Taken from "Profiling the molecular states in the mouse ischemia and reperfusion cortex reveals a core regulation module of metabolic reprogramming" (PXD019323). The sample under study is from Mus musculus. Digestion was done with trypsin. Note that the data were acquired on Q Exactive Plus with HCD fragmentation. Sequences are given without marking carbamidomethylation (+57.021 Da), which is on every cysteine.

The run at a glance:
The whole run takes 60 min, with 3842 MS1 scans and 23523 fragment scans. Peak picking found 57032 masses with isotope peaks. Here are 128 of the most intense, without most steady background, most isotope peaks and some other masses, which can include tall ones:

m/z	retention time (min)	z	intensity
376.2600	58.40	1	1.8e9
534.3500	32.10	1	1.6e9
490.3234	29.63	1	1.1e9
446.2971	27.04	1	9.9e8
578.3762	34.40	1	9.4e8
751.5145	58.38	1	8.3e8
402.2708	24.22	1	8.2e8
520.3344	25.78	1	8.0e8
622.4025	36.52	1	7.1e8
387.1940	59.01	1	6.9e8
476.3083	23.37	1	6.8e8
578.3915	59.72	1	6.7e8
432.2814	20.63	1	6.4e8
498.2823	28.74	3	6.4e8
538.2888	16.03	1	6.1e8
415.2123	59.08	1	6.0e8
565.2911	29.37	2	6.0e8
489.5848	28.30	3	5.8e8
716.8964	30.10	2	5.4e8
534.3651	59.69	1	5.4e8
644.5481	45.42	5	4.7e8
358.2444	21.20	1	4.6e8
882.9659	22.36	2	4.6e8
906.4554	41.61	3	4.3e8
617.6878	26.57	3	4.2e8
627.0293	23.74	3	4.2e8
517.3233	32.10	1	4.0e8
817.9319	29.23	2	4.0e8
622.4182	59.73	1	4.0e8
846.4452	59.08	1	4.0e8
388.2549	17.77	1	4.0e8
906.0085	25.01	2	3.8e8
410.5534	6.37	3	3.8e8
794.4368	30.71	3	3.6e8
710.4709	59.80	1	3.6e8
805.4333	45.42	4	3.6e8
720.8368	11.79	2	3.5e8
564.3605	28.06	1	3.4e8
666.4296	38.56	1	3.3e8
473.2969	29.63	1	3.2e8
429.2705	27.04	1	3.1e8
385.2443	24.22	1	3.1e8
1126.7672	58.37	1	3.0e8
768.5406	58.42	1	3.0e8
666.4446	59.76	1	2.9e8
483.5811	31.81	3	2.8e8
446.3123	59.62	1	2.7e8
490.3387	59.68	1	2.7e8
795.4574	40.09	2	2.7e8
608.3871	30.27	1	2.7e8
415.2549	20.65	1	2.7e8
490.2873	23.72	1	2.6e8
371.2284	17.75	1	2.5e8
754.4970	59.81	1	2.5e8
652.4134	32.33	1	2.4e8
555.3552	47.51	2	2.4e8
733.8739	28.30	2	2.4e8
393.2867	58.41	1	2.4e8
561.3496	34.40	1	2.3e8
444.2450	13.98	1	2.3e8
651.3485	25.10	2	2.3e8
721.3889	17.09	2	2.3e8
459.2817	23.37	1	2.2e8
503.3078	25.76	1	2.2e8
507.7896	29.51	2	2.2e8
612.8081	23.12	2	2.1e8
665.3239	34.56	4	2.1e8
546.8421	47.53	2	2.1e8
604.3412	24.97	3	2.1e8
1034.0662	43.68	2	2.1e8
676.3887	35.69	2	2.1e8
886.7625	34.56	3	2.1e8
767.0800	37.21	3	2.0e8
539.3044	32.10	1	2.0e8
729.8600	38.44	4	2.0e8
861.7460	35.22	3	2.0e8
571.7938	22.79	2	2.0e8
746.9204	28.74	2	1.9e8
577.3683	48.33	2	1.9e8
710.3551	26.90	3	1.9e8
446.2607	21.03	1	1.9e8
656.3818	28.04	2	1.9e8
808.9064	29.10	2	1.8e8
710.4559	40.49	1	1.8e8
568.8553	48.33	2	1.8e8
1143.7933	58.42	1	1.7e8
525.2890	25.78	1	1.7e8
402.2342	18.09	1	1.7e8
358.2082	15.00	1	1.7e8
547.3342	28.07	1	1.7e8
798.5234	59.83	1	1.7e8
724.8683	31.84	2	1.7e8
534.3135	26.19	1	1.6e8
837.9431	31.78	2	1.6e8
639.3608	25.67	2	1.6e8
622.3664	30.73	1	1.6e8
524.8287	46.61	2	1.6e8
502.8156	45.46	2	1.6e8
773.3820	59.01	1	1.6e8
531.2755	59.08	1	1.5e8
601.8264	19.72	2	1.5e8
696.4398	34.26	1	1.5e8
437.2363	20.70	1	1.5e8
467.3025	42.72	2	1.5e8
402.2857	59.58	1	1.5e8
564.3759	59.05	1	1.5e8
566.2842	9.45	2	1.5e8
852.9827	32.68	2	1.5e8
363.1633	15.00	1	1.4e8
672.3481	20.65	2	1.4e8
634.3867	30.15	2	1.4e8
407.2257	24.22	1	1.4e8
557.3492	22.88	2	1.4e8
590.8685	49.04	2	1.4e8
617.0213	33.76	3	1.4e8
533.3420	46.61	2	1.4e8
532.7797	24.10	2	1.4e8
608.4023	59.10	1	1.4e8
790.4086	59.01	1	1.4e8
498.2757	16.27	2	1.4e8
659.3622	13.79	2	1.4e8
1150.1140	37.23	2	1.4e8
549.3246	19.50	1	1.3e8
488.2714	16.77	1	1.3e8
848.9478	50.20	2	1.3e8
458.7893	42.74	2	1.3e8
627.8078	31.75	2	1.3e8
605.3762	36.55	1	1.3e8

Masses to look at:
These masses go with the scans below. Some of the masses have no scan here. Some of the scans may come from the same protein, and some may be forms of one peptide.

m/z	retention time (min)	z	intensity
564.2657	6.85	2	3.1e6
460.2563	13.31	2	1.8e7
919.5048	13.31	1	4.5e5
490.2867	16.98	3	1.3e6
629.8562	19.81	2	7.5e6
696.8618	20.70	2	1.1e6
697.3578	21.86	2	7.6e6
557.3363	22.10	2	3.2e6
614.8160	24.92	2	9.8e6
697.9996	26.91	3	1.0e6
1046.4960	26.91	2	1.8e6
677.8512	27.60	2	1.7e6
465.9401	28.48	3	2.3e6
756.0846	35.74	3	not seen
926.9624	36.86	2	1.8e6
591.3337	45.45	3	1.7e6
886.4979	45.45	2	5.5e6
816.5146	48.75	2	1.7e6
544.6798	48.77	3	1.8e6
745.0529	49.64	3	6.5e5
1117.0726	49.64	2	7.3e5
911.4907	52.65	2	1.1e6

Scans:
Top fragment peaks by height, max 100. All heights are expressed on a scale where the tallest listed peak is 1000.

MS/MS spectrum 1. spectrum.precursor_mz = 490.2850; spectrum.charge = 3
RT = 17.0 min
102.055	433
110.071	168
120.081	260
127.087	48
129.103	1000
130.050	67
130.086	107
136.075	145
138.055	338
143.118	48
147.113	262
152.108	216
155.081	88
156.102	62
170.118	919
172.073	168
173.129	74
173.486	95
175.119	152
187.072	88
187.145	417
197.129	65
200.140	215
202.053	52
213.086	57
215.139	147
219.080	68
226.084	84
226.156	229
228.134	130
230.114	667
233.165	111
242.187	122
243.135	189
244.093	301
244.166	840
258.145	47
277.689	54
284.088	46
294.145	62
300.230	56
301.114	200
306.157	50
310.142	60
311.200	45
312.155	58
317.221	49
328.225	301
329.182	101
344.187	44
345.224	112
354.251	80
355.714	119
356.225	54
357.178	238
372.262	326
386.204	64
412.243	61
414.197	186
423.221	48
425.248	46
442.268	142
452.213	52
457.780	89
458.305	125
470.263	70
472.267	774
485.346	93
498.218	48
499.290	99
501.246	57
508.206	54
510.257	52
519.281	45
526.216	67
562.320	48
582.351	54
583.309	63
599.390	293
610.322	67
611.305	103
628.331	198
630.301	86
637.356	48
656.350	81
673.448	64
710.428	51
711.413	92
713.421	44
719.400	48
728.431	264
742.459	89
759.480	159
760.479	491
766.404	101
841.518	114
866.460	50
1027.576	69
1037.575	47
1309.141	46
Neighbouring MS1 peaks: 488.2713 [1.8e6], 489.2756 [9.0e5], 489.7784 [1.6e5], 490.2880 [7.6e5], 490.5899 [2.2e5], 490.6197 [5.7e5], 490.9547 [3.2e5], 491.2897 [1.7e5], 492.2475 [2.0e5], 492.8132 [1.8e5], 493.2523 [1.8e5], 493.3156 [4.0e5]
Sequences that fit:
- LK(hib)NGELENIKPK 0.65
Source protein: Platelet-activating factor acetylhydrolase IB subunit alpha2 (Pafah1b2, Q61206), if the peptide is right
Interpreted peaks: 147.113: y1, 244.166: y2, 372.262: y3, 485.346: y4, 599.390: y5, 728.431: y6, 841.518: y7, 1027.576: y9, 328.225: b2, 442.268: b3, 499.290: b4, 628.331: b5, 129.103: y1-H2O, 130.086: y1-NH3, 226.156: y2-H2O, 354.251: y3-H2O, 710.428: y6-H2O, 355.714: y6-H2O++, 311.200: b2-NH3, 156.102: b2-NH3++, 610.322: b5-H2O, 611.305: b5-NH3, 306.157: b5-NH3++, 300.230: a2, 301.114: internal NGE, 357.178: internal LEN, 386.204: internal K(hib)NG, 414.197: internal NGEL, 470.263: internal LENI, 102.055: imm(E)

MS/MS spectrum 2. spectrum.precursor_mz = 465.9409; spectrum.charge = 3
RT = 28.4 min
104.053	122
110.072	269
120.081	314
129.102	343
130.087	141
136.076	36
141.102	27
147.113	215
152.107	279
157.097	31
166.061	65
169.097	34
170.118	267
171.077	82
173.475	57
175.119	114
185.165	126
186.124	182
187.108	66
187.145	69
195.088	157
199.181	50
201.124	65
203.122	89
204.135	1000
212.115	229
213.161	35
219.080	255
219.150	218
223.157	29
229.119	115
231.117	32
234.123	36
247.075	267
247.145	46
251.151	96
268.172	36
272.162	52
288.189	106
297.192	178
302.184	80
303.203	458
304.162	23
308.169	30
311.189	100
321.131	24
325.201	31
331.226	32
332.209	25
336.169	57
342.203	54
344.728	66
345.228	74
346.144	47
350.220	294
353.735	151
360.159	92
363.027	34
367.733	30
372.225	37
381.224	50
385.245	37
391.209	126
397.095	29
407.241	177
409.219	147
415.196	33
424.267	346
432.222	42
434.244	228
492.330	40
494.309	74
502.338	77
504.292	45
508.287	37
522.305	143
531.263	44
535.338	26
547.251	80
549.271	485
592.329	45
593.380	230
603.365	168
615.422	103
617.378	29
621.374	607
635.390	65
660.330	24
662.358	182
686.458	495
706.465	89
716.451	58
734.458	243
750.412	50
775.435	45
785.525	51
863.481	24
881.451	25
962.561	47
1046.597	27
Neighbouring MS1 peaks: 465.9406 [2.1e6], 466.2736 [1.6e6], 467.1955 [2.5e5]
Sequences that fit:
- VIHGK(hib)LLDMVGK 0.90
Source protein: GTP-binding protein Rheb (Rheb, Q921J2)
Interpreted peaks: 147.113: y1, 204.135: y2, 303.203: y3, 152.107: y3++, 434.244: y4, 549.271: y5, 662.358: y6, 775.435: y7, 1046.597: y9, 592.329: y10++, 213.161: b2, 350.220: b3, 407.241: b4, 621.374: b5, 311.189: b5++, 734.458: b6, 367.733: b6++, 962.561: b8, 129.102: y1-H2O, 130.087: y1-NH3, 186.124: y2-H2O, 187.108: y2-NH3, 531.263: y5-H2O, 332.209: b3-H2O, 603.365: b5-H2O, 302.184: b5-H2O++, 716.451: b6-H2O, 185.165: a2, 593.380: a5, 706.465: a6, 157.097: internal VG, 195.088: internal HG, 201.124: internal LD-CO, 203.122: internal MV-CO, 219.080: internal DM-CO, 223.157: internal IH-CO, 229.119: internal LD, 231.117: internal MV, 247.075: internal DM, 251.151: internal IH, 272.162: internal GK(hib), 342.203: internal LLD, 346.144: internal DMV, 360.159: internal LDM, 385.245: internal GK(hib)L, 409.219: internal HGK(hib), 522.305: internal IHGK(hib), 104.053: imm(M), 110.072: imm(H)

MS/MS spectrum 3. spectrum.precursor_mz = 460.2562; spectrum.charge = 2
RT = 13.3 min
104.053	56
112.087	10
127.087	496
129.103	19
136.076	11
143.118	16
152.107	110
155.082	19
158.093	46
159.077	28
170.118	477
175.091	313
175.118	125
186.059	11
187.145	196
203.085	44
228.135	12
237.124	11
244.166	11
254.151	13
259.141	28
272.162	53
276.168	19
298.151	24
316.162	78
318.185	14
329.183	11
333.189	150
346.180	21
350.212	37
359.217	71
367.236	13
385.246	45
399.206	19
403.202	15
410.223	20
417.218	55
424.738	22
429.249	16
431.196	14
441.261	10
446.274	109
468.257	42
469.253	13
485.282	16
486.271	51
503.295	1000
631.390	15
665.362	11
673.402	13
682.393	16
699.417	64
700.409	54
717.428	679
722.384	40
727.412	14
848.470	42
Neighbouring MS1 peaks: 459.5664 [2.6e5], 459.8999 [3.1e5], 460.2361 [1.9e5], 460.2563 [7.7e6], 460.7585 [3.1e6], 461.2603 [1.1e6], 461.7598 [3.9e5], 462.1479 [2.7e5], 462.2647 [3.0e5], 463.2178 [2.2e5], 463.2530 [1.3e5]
Sequences that fit:
- AMK(hib)GLGTR 0.90
Source protein: Annexin A6 (Anxa6, P14824)
Interpreted peaks: 175.118: y1, 276.168: y2, 333.189: y3, 446.274: y4, 503.295: y5, 717.428: y6, 359.217: y6++, 848.470: y7, 424.738: y7++, 203.085: b2, 417.218: b3, 158.093: y1-NH3, 259.141: y2-NH3, 316.162: y3-NH3, 429.249: y4-NH3, 485.282: y5-H2O, 486.271: y5-NH3, 699.417: y6-H2O, 350.212: y6-H2O++, 399.206: b3-H2O, 175.091: a2, 159.077: internal GT, 228.135: internal GLG, 244.166: internal K(hib)G-CO, 272.162: internal K(hib)G, 318.185: internal MK(hib)-CO, 329.183: internal GLGT, 346.180: internal MK(hib), 385.246: internal K(hib)GL, 403.202: internal MK(hib)G, 104.053: imm(M), 112.087: imm(R-NH3)

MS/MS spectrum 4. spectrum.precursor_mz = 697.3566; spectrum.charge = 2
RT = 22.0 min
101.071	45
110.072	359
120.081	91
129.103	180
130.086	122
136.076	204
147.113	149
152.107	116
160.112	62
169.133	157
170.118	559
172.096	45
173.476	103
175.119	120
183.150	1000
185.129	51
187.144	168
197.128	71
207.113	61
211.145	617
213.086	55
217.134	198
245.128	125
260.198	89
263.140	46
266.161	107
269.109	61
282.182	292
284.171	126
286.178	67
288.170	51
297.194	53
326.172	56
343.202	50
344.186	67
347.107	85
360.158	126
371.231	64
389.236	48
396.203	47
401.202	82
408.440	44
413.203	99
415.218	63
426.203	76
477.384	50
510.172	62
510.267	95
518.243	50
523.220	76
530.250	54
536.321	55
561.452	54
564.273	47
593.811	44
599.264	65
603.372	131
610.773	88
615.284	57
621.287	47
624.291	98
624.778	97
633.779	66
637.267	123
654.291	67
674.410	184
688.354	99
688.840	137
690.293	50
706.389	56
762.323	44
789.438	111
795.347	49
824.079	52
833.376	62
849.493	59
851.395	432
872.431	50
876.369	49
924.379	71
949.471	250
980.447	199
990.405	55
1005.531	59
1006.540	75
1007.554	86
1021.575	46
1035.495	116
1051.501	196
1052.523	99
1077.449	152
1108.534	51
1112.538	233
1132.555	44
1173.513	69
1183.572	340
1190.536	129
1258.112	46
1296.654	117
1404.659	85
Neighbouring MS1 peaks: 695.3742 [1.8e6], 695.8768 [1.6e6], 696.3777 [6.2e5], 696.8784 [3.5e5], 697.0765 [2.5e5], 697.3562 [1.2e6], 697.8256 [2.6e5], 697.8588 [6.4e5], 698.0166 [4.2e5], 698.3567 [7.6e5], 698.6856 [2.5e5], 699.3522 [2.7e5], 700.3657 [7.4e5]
Sequences that fit:
- PLAYCDAK(hib)EIK 0.90
Source protein: Annexin A6 (Anxa6, P14824)
Interpreted peaks: 147.113: y1, 260.198: y2, 603.372: y4, 674.410: y5, 789.438: y6, 949.471: y7, 1112.538: y8, 1183.572: y9, 1296.654: y10, 211.145: b2, 282.182: b3, 129.103: y1-H2O, 130.086: y1-NH3, 371.231: y3-H2O, 183.150: a2, 688.354: p-H2O++, 688.840: p-NH3++, 401.202: internal DAK(hib), 415.218: internal AK(hib)E, 530.250: internal DAK(hib)E, 136.076: imm(Y)

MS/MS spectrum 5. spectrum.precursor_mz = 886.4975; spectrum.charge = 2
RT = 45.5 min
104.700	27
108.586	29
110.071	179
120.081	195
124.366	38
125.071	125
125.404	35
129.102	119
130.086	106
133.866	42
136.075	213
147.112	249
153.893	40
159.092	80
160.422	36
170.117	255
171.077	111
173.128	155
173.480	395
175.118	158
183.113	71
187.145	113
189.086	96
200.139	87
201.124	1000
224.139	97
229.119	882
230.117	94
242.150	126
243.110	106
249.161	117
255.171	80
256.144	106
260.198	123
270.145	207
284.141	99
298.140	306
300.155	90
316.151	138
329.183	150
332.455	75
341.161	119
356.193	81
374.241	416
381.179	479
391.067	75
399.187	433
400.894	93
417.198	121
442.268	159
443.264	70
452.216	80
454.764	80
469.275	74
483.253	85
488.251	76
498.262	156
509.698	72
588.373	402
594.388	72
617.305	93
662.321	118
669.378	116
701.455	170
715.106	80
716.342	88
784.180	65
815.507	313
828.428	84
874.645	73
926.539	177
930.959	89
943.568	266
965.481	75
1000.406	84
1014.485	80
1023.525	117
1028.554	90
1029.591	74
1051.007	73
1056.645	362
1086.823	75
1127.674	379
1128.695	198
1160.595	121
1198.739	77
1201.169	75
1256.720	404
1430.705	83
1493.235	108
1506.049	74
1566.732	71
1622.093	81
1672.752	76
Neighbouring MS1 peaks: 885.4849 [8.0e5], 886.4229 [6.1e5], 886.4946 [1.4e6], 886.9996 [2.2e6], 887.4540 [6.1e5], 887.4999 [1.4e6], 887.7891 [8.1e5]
Sequences that fit:
- DLSTVEALQNLK(hib)NLK 0.90
Source protein: Acidic leucine-rich nuclear phosphoprotein 32 family member E (Anp32e, P97822)
Interpreted peaks: 147.112: y1, 260.198: y2, 374.241: y3, 588.373: y4, 701.455: y5, 815.507: y6, 943.568: y7, 1056.645: y8, 1127.674: y9, 1256.720: y10, 229.119: b2, 316.151: b3, 417.198: b4, 716.342: b7, 129.102: y1-H2O, 130.086: y1-NH3, 926.539: y7-NH3, 298.140: b3-H2O, 399.187: b4-H2O, 498.262: b5-H2O, 201.124: a2, 171.077: internal ST-H2O, 189.086: internal ST, 242.150: internal LQ, 243.110: internal QN, 300.155: internal VEA, 329.183: internal K(hib)N, 356.193: internal LQN, 442.268: internal NLK(hib), 469.275: internal LQNL

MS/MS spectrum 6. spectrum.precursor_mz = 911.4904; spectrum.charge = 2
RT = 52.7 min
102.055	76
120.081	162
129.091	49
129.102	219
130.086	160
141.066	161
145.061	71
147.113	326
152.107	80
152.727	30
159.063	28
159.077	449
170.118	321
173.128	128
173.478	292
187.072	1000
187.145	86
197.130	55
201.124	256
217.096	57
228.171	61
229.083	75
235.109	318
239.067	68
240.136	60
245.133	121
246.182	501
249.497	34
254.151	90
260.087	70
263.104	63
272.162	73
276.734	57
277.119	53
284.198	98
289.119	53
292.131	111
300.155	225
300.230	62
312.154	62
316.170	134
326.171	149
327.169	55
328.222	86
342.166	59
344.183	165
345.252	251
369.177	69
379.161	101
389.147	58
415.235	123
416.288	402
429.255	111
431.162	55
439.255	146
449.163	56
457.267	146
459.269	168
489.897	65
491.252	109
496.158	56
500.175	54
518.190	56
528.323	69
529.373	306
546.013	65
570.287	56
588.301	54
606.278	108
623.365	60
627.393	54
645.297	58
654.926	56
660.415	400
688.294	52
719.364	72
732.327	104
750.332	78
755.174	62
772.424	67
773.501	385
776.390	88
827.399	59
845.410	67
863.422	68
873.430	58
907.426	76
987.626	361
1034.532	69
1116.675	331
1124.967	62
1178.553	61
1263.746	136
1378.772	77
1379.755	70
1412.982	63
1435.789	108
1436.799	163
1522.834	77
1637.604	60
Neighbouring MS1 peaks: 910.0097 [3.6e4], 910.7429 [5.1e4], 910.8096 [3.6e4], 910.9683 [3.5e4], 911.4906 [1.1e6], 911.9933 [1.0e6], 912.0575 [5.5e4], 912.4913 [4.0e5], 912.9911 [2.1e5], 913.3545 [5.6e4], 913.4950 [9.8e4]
Sequences that fit:
- GELSGDFEK(hib)LMLAVVK 0.90
Source protein: Annexin A6 (Anxa6, P14824)
Interpreted peaks: 147.113: y1, 246.182: y2, 345.252: y3, 416.288: y4, 529.373: y5, 660.415: y6, 773.501: y7, 987.626: y8, 1116.675: y9, 1263.746: y10, 1378.772: y11, 1435.789: y12, 1522.834: y13, 187.072: b2, 300.155: b3, 129.102: y1-H2O, 130.086: y1-NH3, 228.171: y2-H2O, 328.222: y3-NH3, 623.365: y10-H2O++, 369.177: b4-H2O, 688.294: b7-H2O, 159.077: a2, 272.162: a3, 145.061: internal SG, 173.128: internal LS-CO, 201.124: internal LS, 235.109: internal DF-CO, 245.133: internal LM, 260.087: internal SGD, 263.104: internal DF, 277.119: internal FE, 284.198: internal LAV, 316.170: internal MLA, 326.171: internal EK(hib)-H2O, 344.183: internal EK(hib), 429.255: internal LMLA, 439.255: internal EK(hib)L-H2O, 457.267: internal EK(hib)L, 459.269: internal K(hib)LM, 491.252: internal FEK(hib), 606.278: internal DFEK(hib), 102.055: imm(E), 120.081: imm(F), 1436.799: y12 iso1

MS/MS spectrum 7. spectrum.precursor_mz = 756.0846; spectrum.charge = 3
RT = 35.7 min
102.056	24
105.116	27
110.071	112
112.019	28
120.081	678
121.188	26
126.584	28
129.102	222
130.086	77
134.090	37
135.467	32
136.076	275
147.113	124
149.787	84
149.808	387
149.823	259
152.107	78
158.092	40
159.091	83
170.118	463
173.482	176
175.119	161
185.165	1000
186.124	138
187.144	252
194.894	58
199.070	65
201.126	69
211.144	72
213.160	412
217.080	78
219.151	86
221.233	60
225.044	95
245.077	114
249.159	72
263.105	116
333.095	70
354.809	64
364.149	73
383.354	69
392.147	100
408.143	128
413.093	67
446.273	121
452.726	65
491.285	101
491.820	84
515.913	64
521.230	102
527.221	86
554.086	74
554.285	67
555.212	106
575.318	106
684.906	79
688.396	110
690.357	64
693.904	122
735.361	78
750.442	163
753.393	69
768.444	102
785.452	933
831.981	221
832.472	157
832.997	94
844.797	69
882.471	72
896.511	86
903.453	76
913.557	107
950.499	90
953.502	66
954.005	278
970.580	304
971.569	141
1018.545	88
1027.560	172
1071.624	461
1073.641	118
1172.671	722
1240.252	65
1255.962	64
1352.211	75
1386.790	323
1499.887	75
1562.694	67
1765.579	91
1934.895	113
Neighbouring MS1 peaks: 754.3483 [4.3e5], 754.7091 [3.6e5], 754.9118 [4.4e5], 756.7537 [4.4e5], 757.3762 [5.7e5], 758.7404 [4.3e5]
Sequences that fit:
- LVFDEYLK(hib)TTGKPIEASIR 0.90
Source protein: Annexin A6 (Anxa6, P14824)
Interpreted peaks: 175.119: y1, 446.273: y4, 575.318: y5, 688.396: y6, 785.452: y7, 913.557: y8, 970.580: y9, 1071.624: y10, 1172.671: y11, 1386.790: y12, 693.904: y12++, 1499.887: y13, 750.442: y13++, 831.981: y14++, 896.511: y15++, 954.005: y16++, 1027.560: y17++, 213.160: b2, 158.092: y1-NH3, 684.906: y12-H2O++, 1018.545: y17-H2O++, 185.165: a2, 186.124: internal GK, 201.126: internal SI, 211.144: internal PI, 245.077: internal DE, 263.105: internal FD, 392.147: internal FDE, 408.143: internal DEY, 491.285: internal YLK(hib), 521.230: internal DEYL, 555.212: internal FDEY, 102.056: imm(E), 120.081: imm(F), 136.076: imm(Y)

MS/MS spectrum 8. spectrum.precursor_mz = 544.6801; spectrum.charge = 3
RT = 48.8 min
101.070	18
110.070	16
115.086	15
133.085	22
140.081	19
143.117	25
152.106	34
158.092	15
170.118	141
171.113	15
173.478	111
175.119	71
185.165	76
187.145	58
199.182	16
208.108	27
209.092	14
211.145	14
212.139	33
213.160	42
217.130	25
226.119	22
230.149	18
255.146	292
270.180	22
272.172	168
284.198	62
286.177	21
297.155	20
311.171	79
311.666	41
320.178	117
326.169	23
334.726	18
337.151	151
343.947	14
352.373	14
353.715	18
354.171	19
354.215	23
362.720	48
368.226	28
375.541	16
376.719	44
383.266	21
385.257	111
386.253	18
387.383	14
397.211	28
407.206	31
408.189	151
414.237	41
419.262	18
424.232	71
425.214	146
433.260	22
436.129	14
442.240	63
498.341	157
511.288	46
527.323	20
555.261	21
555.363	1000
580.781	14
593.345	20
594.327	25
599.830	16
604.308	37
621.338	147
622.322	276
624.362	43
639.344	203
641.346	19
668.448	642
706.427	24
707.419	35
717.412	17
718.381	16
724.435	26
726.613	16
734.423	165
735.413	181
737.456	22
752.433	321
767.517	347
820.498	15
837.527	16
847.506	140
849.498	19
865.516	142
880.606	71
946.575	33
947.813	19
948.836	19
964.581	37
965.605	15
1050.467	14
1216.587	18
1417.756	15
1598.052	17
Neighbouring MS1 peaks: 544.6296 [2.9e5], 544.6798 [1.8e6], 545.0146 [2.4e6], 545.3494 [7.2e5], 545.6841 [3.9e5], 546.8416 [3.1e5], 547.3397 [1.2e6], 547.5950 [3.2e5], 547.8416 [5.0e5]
Sequences that fit:
- QPQAK(hib)IIVLGLLPR 0.90
Source protein: Platelet-activating factor acetylhydrolase IB subunit alpha2 (Pafah1b2, Q61206)
Interpreted peaks: 175.119: y1, 272.172: y2, 385.257: y3, 498.341: y4, 555.363: y5, 668.448: y6, 334.726: y6++, 767.517: y7, 880.606: y8, 226.119: b2, 425.214: b4, 639.344: b5, 320.178: b5++, 752.433: b6, 376.719: b6++, 865.516: b7, 433.260: b7++, 964.581: b8, 158.092: y1-NH3, 255.146: y2-NH3, 368.226: y3-NH3, 208.108: b2-H2O, 209.092: b2-NH3, 337.151: b3-NH3, 407.206: b4-H2O, 408.189: b4-NH3, 621.338: b5-H2O, 622.322: b5-NH3, 311.171: b5-H2O++, 311.666: b5-NH3++, 734.423: b6-H2O, 735.413: b6-NH3, 847.506: b7-H2O, 946.575: b8-H2O, 101.070: a1, 724.435: a6, 837.527: a7, 143.117: internal LG-CO, 171.113: internal LG, 185.165: internal IV-CO, 211.145: internal LP, 213.160: internal IV, 270.180: internal VLG, 284.198: internal LGL, 286.177: internal AK(hib), 297.155: internal PQA, 383.266: internal IVLG, 414.237: internal QAK(hib), 511.288: internal PQAK(hib), 527.323: internal QAK(hib)I, 737.456: internal PQAK(hib)II

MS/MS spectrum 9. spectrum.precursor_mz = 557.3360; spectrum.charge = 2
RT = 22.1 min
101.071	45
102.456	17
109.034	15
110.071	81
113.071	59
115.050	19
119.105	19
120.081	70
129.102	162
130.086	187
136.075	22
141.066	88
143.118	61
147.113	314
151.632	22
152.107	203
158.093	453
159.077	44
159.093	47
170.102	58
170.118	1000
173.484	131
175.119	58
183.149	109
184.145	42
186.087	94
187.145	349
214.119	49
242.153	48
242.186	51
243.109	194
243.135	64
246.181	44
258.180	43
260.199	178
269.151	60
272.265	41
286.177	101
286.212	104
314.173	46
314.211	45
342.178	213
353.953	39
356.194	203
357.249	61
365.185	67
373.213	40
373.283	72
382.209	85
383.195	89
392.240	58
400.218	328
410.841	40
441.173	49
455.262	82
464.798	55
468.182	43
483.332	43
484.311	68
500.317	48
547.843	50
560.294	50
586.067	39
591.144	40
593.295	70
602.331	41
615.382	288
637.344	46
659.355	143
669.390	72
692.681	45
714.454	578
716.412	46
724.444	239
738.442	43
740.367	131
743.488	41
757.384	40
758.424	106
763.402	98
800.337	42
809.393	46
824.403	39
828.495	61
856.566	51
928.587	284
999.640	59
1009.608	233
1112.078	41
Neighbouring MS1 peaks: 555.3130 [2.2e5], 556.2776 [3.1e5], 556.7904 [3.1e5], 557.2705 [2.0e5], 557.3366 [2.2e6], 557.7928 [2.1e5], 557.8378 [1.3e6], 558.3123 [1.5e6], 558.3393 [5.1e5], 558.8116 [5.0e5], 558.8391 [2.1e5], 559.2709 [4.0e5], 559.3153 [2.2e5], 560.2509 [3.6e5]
Sequences that fit:
- NAK(hib)VNQLLK 0.90
Source protein: Platelet-activating factor acetylhydrolase IB subunit alpha2 (Pafah1b2, Q61206)
Interpreted peaks: 147.113: y1, 260.199: y2, 373.283: y3, 615.382: y5, 714.454: y6, 928.587: y7, 464.798: y7++, 500.317: y8++, 186.087: b2, 400.218: b3, 129.102: y1-H2O, 130.086: y1-NH3, 242.186: y2-H2O, 483.332: y4-H2O, 484.311: y4-NH3, 382.209: b3-H2O, 383.195: b3-NH3, 158.093: a2, 342.178: internal VNQ, 356.194: internal NQL, 455.262: internal VNQL, 101.071: imm(Q)

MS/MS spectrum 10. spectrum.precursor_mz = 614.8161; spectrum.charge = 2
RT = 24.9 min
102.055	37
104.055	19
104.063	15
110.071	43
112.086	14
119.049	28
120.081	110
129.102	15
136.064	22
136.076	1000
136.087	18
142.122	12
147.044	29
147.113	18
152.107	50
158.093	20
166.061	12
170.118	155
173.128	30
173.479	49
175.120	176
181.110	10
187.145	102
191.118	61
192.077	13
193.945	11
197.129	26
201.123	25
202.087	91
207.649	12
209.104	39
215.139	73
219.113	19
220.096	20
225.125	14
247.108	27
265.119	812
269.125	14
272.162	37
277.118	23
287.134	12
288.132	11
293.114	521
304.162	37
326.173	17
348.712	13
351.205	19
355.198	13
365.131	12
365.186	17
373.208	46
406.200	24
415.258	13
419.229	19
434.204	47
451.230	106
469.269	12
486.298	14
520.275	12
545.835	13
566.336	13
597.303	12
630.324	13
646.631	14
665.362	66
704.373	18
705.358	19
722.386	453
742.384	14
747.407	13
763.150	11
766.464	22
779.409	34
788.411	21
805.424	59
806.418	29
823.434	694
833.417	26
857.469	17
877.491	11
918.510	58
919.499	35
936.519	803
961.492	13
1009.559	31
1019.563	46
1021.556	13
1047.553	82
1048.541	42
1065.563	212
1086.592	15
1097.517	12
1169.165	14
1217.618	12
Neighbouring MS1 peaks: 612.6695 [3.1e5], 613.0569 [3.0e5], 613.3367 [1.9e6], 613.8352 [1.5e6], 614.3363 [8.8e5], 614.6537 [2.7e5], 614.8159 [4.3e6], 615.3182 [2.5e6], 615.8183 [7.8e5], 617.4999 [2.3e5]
Sequences that fit:
- YELTGK(hib)FER 0.90
Source protein: Annexin A6 (Anxa6, P14824)
Interpreted peaks: 175.120: y1, 304.162: y2, 451.230: y3, 665.362: y4, 722.386: y5, 823.434: y6, 936.519: y7, 1065.563: y8, 293.114: b2, 406.200: b3, 158.093: y1-NH3, 287.134: y2-NH3, 434.204: y3-NH3, 704.373: y5-H2O, 705.358: y5-NH3, 805.424: y6-H2O, 918.510: y7-H2O, 919.499: y7-NH3, 1047.553: y8-H2O, 1048.541: y8-NH3, 265.119: a2, 187.145: internal LT-CO, 197.129: internal LT-H2O, 215.139: internal LT, 272.162: internal GK(hib), 277.118: internal FE, 355.198: internal TGK(hib)-H2O, 373.208: internal TGK(hib), 419.229: internal GK(hib)F, 520.275: internal TGK(hib)F, 102.055: imm(E), 112.086: imm(R-NH3), 120.081: imm(F), 136.076: imm(Y)

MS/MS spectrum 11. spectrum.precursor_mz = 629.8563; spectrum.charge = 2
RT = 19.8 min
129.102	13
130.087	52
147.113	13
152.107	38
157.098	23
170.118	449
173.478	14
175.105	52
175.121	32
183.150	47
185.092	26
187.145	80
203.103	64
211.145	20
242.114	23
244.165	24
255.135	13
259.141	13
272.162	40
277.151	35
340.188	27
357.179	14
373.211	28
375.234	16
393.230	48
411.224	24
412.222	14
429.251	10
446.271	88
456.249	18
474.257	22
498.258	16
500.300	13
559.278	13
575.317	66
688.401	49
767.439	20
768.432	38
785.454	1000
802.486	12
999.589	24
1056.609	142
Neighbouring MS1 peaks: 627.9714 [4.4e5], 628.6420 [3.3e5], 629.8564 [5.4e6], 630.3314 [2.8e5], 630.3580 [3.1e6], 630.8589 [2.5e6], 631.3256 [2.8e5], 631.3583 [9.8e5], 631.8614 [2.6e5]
Relative to scan 7, the neutral mass is about 1007.53 Da lighter. The peaks in common include scan 7's y1, y4, y5, y6 and y7.
Sequences that fit:
- TTGK(hib)PIEASIR 0.90
Source protein: Annexin A6 (Anxa6, P14824)
Interpreted peaks: 175.121: y1, 375.234: y3, 446.271: y4, 575.317: y5, 688.401: y6, 785.454: y7, 393.230: y7++, 999.589: y8, 500.300: y8++, 1056.609: y9, 203.103: b2, 474.257: b4, 429.251: y4-NH3, 767.439: y7-H2O, 768.432: y7-NH3, 185.092: b2-H2O, 242.114: b3-H2O, 456.249: b4-H2O, 277.151: b5-H2O++, 183.150: internal PI-CO, 211.145: internal PI, 244.165: internal GK(hib)-CO, 272.162: internal GK(hib), 340.188: internal PIE, 373.211: internal TGK(hib), 411.224: internal PIEA, 498.258: internal PIEAS

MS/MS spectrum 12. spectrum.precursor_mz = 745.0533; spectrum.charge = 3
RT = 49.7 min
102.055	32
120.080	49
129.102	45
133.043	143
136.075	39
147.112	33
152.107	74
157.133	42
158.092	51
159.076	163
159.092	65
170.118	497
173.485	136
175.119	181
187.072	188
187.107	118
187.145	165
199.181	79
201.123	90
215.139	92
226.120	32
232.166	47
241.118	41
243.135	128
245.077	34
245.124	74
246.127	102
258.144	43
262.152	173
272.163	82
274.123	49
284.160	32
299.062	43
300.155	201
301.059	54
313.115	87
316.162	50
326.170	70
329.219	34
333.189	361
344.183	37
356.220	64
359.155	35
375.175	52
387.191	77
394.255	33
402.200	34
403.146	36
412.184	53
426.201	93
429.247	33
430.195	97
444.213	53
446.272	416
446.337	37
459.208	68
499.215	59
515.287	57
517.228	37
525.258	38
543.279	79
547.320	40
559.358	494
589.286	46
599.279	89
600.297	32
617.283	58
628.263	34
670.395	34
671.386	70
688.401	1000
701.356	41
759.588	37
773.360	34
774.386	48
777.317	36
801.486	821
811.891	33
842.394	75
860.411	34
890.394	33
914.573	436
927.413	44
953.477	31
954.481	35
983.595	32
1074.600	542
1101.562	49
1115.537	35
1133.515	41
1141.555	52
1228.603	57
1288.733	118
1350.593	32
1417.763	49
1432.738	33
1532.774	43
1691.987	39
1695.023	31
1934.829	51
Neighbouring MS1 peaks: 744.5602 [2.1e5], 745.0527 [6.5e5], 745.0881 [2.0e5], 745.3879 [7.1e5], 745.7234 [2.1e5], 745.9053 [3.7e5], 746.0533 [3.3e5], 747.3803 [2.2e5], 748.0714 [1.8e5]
Sequences that fit:
- DAISGVGTDEK(hib)CLIEILASR 0.90
Source protein: Annexin A6 (Anxa6, P14824)
Interpreted peaks: 175.119: y1, 262.152: y2, 333.189: y3, 446.272: y4, 559.358: y5, 688.401: y6, 801.486: y7, 914.573: y8, 1074.600: y9, 1288.733: y10, 1417.763: y11, 187.072: b2, 300.155: b3, 387.191: b4, 444.213: b5, 543.279: b6, 600.297: b7, 701.356: b8, 158.092: y1-NH3, 245.124: y2-NH3, 316.162: y3-NH3, 429.247: y4-NH3, 670.395: y6-H2O, 426.201: b5-H2O, 927.413: b10-H2O, 159.076: a2, 272.163: a3, 515.287: a6, 201.123: internal IS, 215.139: internal IE-CO, 243.135: internal IE, 245.077: internal DE, 246.127: internal CL-CO, 258.144: internal ISG, 274.123: internal CL, 326.170: internal EK(hib)-H2O, 344.183: internal EK(hib), 356.220: internal LIE, 403.146: internal GTDE, 459.208: internal DEK(hib), 102.055: imm(E), 133.043: imm(C(cam))

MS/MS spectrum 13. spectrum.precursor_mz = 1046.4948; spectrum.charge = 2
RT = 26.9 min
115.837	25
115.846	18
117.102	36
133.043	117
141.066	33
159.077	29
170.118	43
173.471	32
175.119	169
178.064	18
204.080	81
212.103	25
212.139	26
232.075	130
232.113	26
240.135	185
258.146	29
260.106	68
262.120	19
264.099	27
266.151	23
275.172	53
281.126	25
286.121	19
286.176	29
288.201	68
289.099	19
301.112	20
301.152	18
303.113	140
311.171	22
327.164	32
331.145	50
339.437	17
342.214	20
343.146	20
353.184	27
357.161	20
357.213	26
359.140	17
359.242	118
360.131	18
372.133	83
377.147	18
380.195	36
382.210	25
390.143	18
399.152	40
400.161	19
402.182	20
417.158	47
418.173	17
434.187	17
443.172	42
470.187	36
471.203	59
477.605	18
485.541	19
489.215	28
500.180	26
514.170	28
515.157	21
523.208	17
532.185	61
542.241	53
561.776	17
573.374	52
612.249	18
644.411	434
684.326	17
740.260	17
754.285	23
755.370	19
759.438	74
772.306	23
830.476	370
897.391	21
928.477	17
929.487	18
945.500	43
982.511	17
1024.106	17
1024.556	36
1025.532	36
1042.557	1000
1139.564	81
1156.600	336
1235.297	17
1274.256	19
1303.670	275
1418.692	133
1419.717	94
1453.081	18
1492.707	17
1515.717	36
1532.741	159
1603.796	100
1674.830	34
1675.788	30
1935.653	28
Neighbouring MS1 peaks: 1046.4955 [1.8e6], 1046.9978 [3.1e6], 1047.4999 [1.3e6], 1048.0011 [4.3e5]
Sequences that fit:
- GTVCAANDFNPDADAK(hib)ALR 0.90
Source protein: Annexin A6 (Anxa6, P14824)
Interpreted peaks: 175.119: y1, 288.201: y2, 359.242: y3, 573.374: y4, 644.411: y5, 759.438: y6, 830.476: y7, 945.500: y8, 1042.557: y9, 1156.600: y10, 1303.670: y11, 1418.692: y12, 1532.741: y13, 159.077: b2, 258.146: b3, 418.173: b4, 489.215: b5, 342.214: y3-NH3, 928.477: y8-NH3, 1025.532: y9-NH3, 1139.564: y10-NH3, 1515.717: y13-NH3, 141.066: b2-H2O, 240.135: b3-H2O, 471.203: b5-H2O, 542.241: b6-H2O, 204.080: internal CA-CO, 212.103: internal NP, 232.075: internal CA, 232.113: internal VC-CO, 260.106: internal VC, 262.120: internal FN, 286.176: internal AK(hib), 303.113: internal CAA, 331.145: internal VCA, 357.213: internal AK(hib)A, 377.147: internal NDF, 399.152: internal PDAD, 402.182: internal VCAA, 417.158: internal CAAN, 470.187: internal PDADA, 684.326: internal PDADAK(hib), 133.043: imm(C(cam)), 929.487: y8-NH3 iso1

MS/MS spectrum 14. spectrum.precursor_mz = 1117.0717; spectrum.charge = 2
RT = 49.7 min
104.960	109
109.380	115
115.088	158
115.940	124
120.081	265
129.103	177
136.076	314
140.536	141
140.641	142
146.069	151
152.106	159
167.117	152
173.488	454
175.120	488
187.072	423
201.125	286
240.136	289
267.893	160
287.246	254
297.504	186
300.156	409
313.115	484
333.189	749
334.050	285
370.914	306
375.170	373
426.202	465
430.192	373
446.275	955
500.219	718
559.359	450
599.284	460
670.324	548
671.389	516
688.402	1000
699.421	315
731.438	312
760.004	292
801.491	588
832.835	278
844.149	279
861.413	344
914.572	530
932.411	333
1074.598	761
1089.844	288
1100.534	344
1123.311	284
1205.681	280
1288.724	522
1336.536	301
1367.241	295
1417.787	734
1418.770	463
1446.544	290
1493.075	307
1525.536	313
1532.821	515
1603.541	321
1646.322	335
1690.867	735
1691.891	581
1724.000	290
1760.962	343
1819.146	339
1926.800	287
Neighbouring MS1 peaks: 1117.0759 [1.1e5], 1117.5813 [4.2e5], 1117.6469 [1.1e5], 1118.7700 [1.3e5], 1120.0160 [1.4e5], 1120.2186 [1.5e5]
The same neutral mass as scan 12, in a different charge state and at about the same time. Shared peaks include scan 12's y4, y5, y6, y7, y8, y9, y10 and y11.
Sequences that fit:
- DAISGVGTDEK(hib)CLIEILASR 0.90
Source protein: Annexin A6 (Anxa6, P14824)
Interpreted peaks: 175.120: y1, 333.189: y3, 446.275: y4, 559.359: y5, 688.402: y6, 801.491: y7, 914.572: y8, 1074.598: y9, 1288.724: y10, 1417.787: y11, 1532.821: y12, 1690.867: y14, 187.072: b2, 300.156: b3, 426.202: b5-H2O

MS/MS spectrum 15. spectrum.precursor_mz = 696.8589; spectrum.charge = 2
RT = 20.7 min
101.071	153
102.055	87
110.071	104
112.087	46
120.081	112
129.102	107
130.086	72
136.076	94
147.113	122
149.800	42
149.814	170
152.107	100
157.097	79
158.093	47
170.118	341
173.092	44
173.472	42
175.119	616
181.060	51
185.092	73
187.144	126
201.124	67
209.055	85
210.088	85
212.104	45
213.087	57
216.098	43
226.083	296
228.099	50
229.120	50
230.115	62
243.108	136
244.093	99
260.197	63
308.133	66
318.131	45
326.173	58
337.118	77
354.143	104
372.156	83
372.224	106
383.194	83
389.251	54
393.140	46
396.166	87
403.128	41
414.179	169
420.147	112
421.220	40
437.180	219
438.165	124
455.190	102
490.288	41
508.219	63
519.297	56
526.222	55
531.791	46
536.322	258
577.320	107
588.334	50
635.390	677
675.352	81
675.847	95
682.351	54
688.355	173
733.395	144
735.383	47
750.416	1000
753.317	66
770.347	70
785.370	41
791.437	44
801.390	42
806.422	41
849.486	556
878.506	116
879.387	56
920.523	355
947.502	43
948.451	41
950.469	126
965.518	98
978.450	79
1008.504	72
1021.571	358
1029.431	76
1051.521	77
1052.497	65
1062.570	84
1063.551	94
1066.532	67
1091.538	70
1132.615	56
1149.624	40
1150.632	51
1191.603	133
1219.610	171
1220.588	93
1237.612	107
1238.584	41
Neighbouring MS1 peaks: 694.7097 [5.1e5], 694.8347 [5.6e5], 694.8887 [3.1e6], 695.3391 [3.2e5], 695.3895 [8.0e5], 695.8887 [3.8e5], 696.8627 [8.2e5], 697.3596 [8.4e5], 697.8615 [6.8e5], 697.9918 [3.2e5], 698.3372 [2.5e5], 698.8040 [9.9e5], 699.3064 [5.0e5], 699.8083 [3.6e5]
Sequences that fit:
- ENQTAVDVFK(hib)R 0.90
Source protein: GTP-binding protein Rheb (Rheb, Q921J2)
Interpreted peaks: 175.119: y1, 389.251: y2, 536.322: y3, 635.390: y4, 750.416: y5, 849.486: y6, 920.523: y7, 1021.571: y8, 1149.624: y9, 244.093: b2, 372.156: b3, 158.093: y1-NH3, 372.224: y2-NH3, 519.297: y3-NH3, 733.395: y5-NH3, 226.083: b2-H2O, 354.143: b3-H2O, 455.190: b4-H2O, 526.222: b5-H2O, 102.055: a1, 216.098: a2, 688.355: p-NH3++, 173.092: internal TA, 212.104: internal QT-H2O, 230.115: internal QT, 243.108: internal NQ, 101.071: imm(Q), 112.087: imm(R-NH3), 120.081: imm(F), 1150.632: y9 iso1

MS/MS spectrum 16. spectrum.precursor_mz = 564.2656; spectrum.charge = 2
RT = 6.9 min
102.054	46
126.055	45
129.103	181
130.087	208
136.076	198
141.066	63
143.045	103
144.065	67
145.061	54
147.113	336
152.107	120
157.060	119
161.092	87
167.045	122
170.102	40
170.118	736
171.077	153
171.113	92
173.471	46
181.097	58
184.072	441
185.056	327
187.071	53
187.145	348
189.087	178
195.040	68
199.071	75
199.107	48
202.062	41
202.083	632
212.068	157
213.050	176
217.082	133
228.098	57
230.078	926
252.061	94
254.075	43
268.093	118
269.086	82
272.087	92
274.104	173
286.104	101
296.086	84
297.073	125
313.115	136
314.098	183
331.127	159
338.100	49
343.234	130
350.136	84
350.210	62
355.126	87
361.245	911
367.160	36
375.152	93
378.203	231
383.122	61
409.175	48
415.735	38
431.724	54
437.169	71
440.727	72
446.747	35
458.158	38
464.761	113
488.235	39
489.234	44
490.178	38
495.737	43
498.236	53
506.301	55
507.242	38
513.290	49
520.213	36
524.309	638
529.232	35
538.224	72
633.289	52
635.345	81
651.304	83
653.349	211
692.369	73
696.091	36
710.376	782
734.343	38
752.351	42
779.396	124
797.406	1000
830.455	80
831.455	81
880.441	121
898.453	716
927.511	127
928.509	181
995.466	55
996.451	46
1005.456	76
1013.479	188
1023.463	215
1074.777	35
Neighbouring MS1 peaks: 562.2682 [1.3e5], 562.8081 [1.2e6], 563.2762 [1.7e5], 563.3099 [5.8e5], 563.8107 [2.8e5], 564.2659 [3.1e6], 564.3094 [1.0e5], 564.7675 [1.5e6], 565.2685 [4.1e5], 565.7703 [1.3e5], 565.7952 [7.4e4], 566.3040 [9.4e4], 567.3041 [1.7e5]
Sequences that fit:
- NDTSGEYK(hib)K 0.90
Source protein: Annexin A6 (Anxa6, P14824)
Interpreted peaks: 147.113: y1, 361.245: y2, 524.309: y3, 653.349: y4, 710.376: y5, 797.406: y6, 898.453: y7, 1013.479: y8, 507.242: y8++, 230.078: b2, 331.127: b3, 129.103: y1-H2O, 130.087: y1-NH3, 343.234: y2-H2O, 506.301: y3-H2O, 635.345: y4-H2O, 692.369: y5-H2O, 779.396: y6-H2O, 880.441: y7-H2O, 440.727: y7-H2O++, 995.466: y8-H2O, 996.451: y8-NH3, 498.236: y8-H2O++, 212.068: b2-H2O, 213.050: b2-NH3, 313.115: b3-H2O, 314.098: b3-NH3, 458.158: b5-NH3, 202.083: a2, 145.061: internal SG, 161.092: internal TS-CO, 171.077: internal TS-H2O, 187.071: internal GE, 189.087: internal TS, 199.071: internal DT-H2O, 217.082: internal DT, 274.104: internal SGE, 350.136: internal GEY, 350.210: internal YK(hib)-CO, 375.152: internal TSGE, 378.203: internal YK(hib), 437.169: internal SGEY, 102.054: imm(E), 136.076: imm(Y)

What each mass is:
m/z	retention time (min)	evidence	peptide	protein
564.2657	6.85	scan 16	NDTSGEYK(hib)K	Anxa6
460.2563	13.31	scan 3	AMK(hib)GLGTR	Anxa6
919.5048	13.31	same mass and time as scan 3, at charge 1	AMK(hib)GLGTR	Anxa6
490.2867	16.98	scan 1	LK(hib)NGELENIKPK (uncertain)	Pafah1b2, if the peptide is right
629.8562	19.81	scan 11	TTGK(hib)PIEASIR	Anxa6
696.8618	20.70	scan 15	ENQTAVDVFK(hib)R	Rheb
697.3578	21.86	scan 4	PLAYCDAK(hib)EIK	Anxa6
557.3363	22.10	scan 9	NAK(hib)VNQLLK	Pafah1b2
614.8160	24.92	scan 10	YELTGK(hib)FER	Anxa6
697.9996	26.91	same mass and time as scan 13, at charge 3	GTVCAANDFNPDADAK(hib)ALR	Anxa6
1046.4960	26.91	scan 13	GTVCAANDFNPDADAK(hib)ALR	Anxa6
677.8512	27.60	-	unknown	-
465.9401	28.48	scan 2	VIHGK(hib)LLDMVGK	Rheb
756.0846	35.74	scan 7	LVFDEYLK(hib)TTGKPIEASIR	Anxa6
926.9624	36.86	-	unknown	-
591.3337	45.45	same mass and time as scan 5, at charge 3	DLSTVEALQNLK(hib)NLK	Anp32e
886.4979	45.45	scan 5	DLSTVEALQNLK(hib)NLK	Anp32e
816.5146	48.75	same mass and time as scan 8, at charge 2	QPQAK(hib)IIVLGLLPR	Pafah1b2
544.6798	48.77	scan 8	QPQAK(hib)IIVLGLLPR	Pafah1b2
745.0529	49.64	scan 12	DAISGVGTDEK(hib)CLIEILASR	Anxa6
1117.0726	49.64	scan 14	DAISGVGTDEK(hib)CLIEILASR	Anxa6
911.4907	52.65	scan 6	GELSGDFEK(hib)LMLAVVK	Anxa6

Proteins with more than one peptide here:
- Scans 2 and 15: 2 peptides of GTP-binding protein Rheb (Rheb, Q921J2). These scans cover residues 98-109 and 152-162 of its 184 residues.
- Scans 3, 4, 6, 7, 10, 11, 12, 13, 14 and 16: 9 peptides of Annexin A6 (Anxa6, P14824). These scans cover residues 76-84, 92-122, 213-247, 263-270, 307-315 and 355-373 of its 673 residues.
- Scans 8 and 9: 2 peptides of Platelet-activating factor acetylhydrolase IB subunit alpha2 (Pafah1b2, Q61206). These scans cover residues 129-142 and 153-161 of its 229 residues. Scan 1 may belong here too.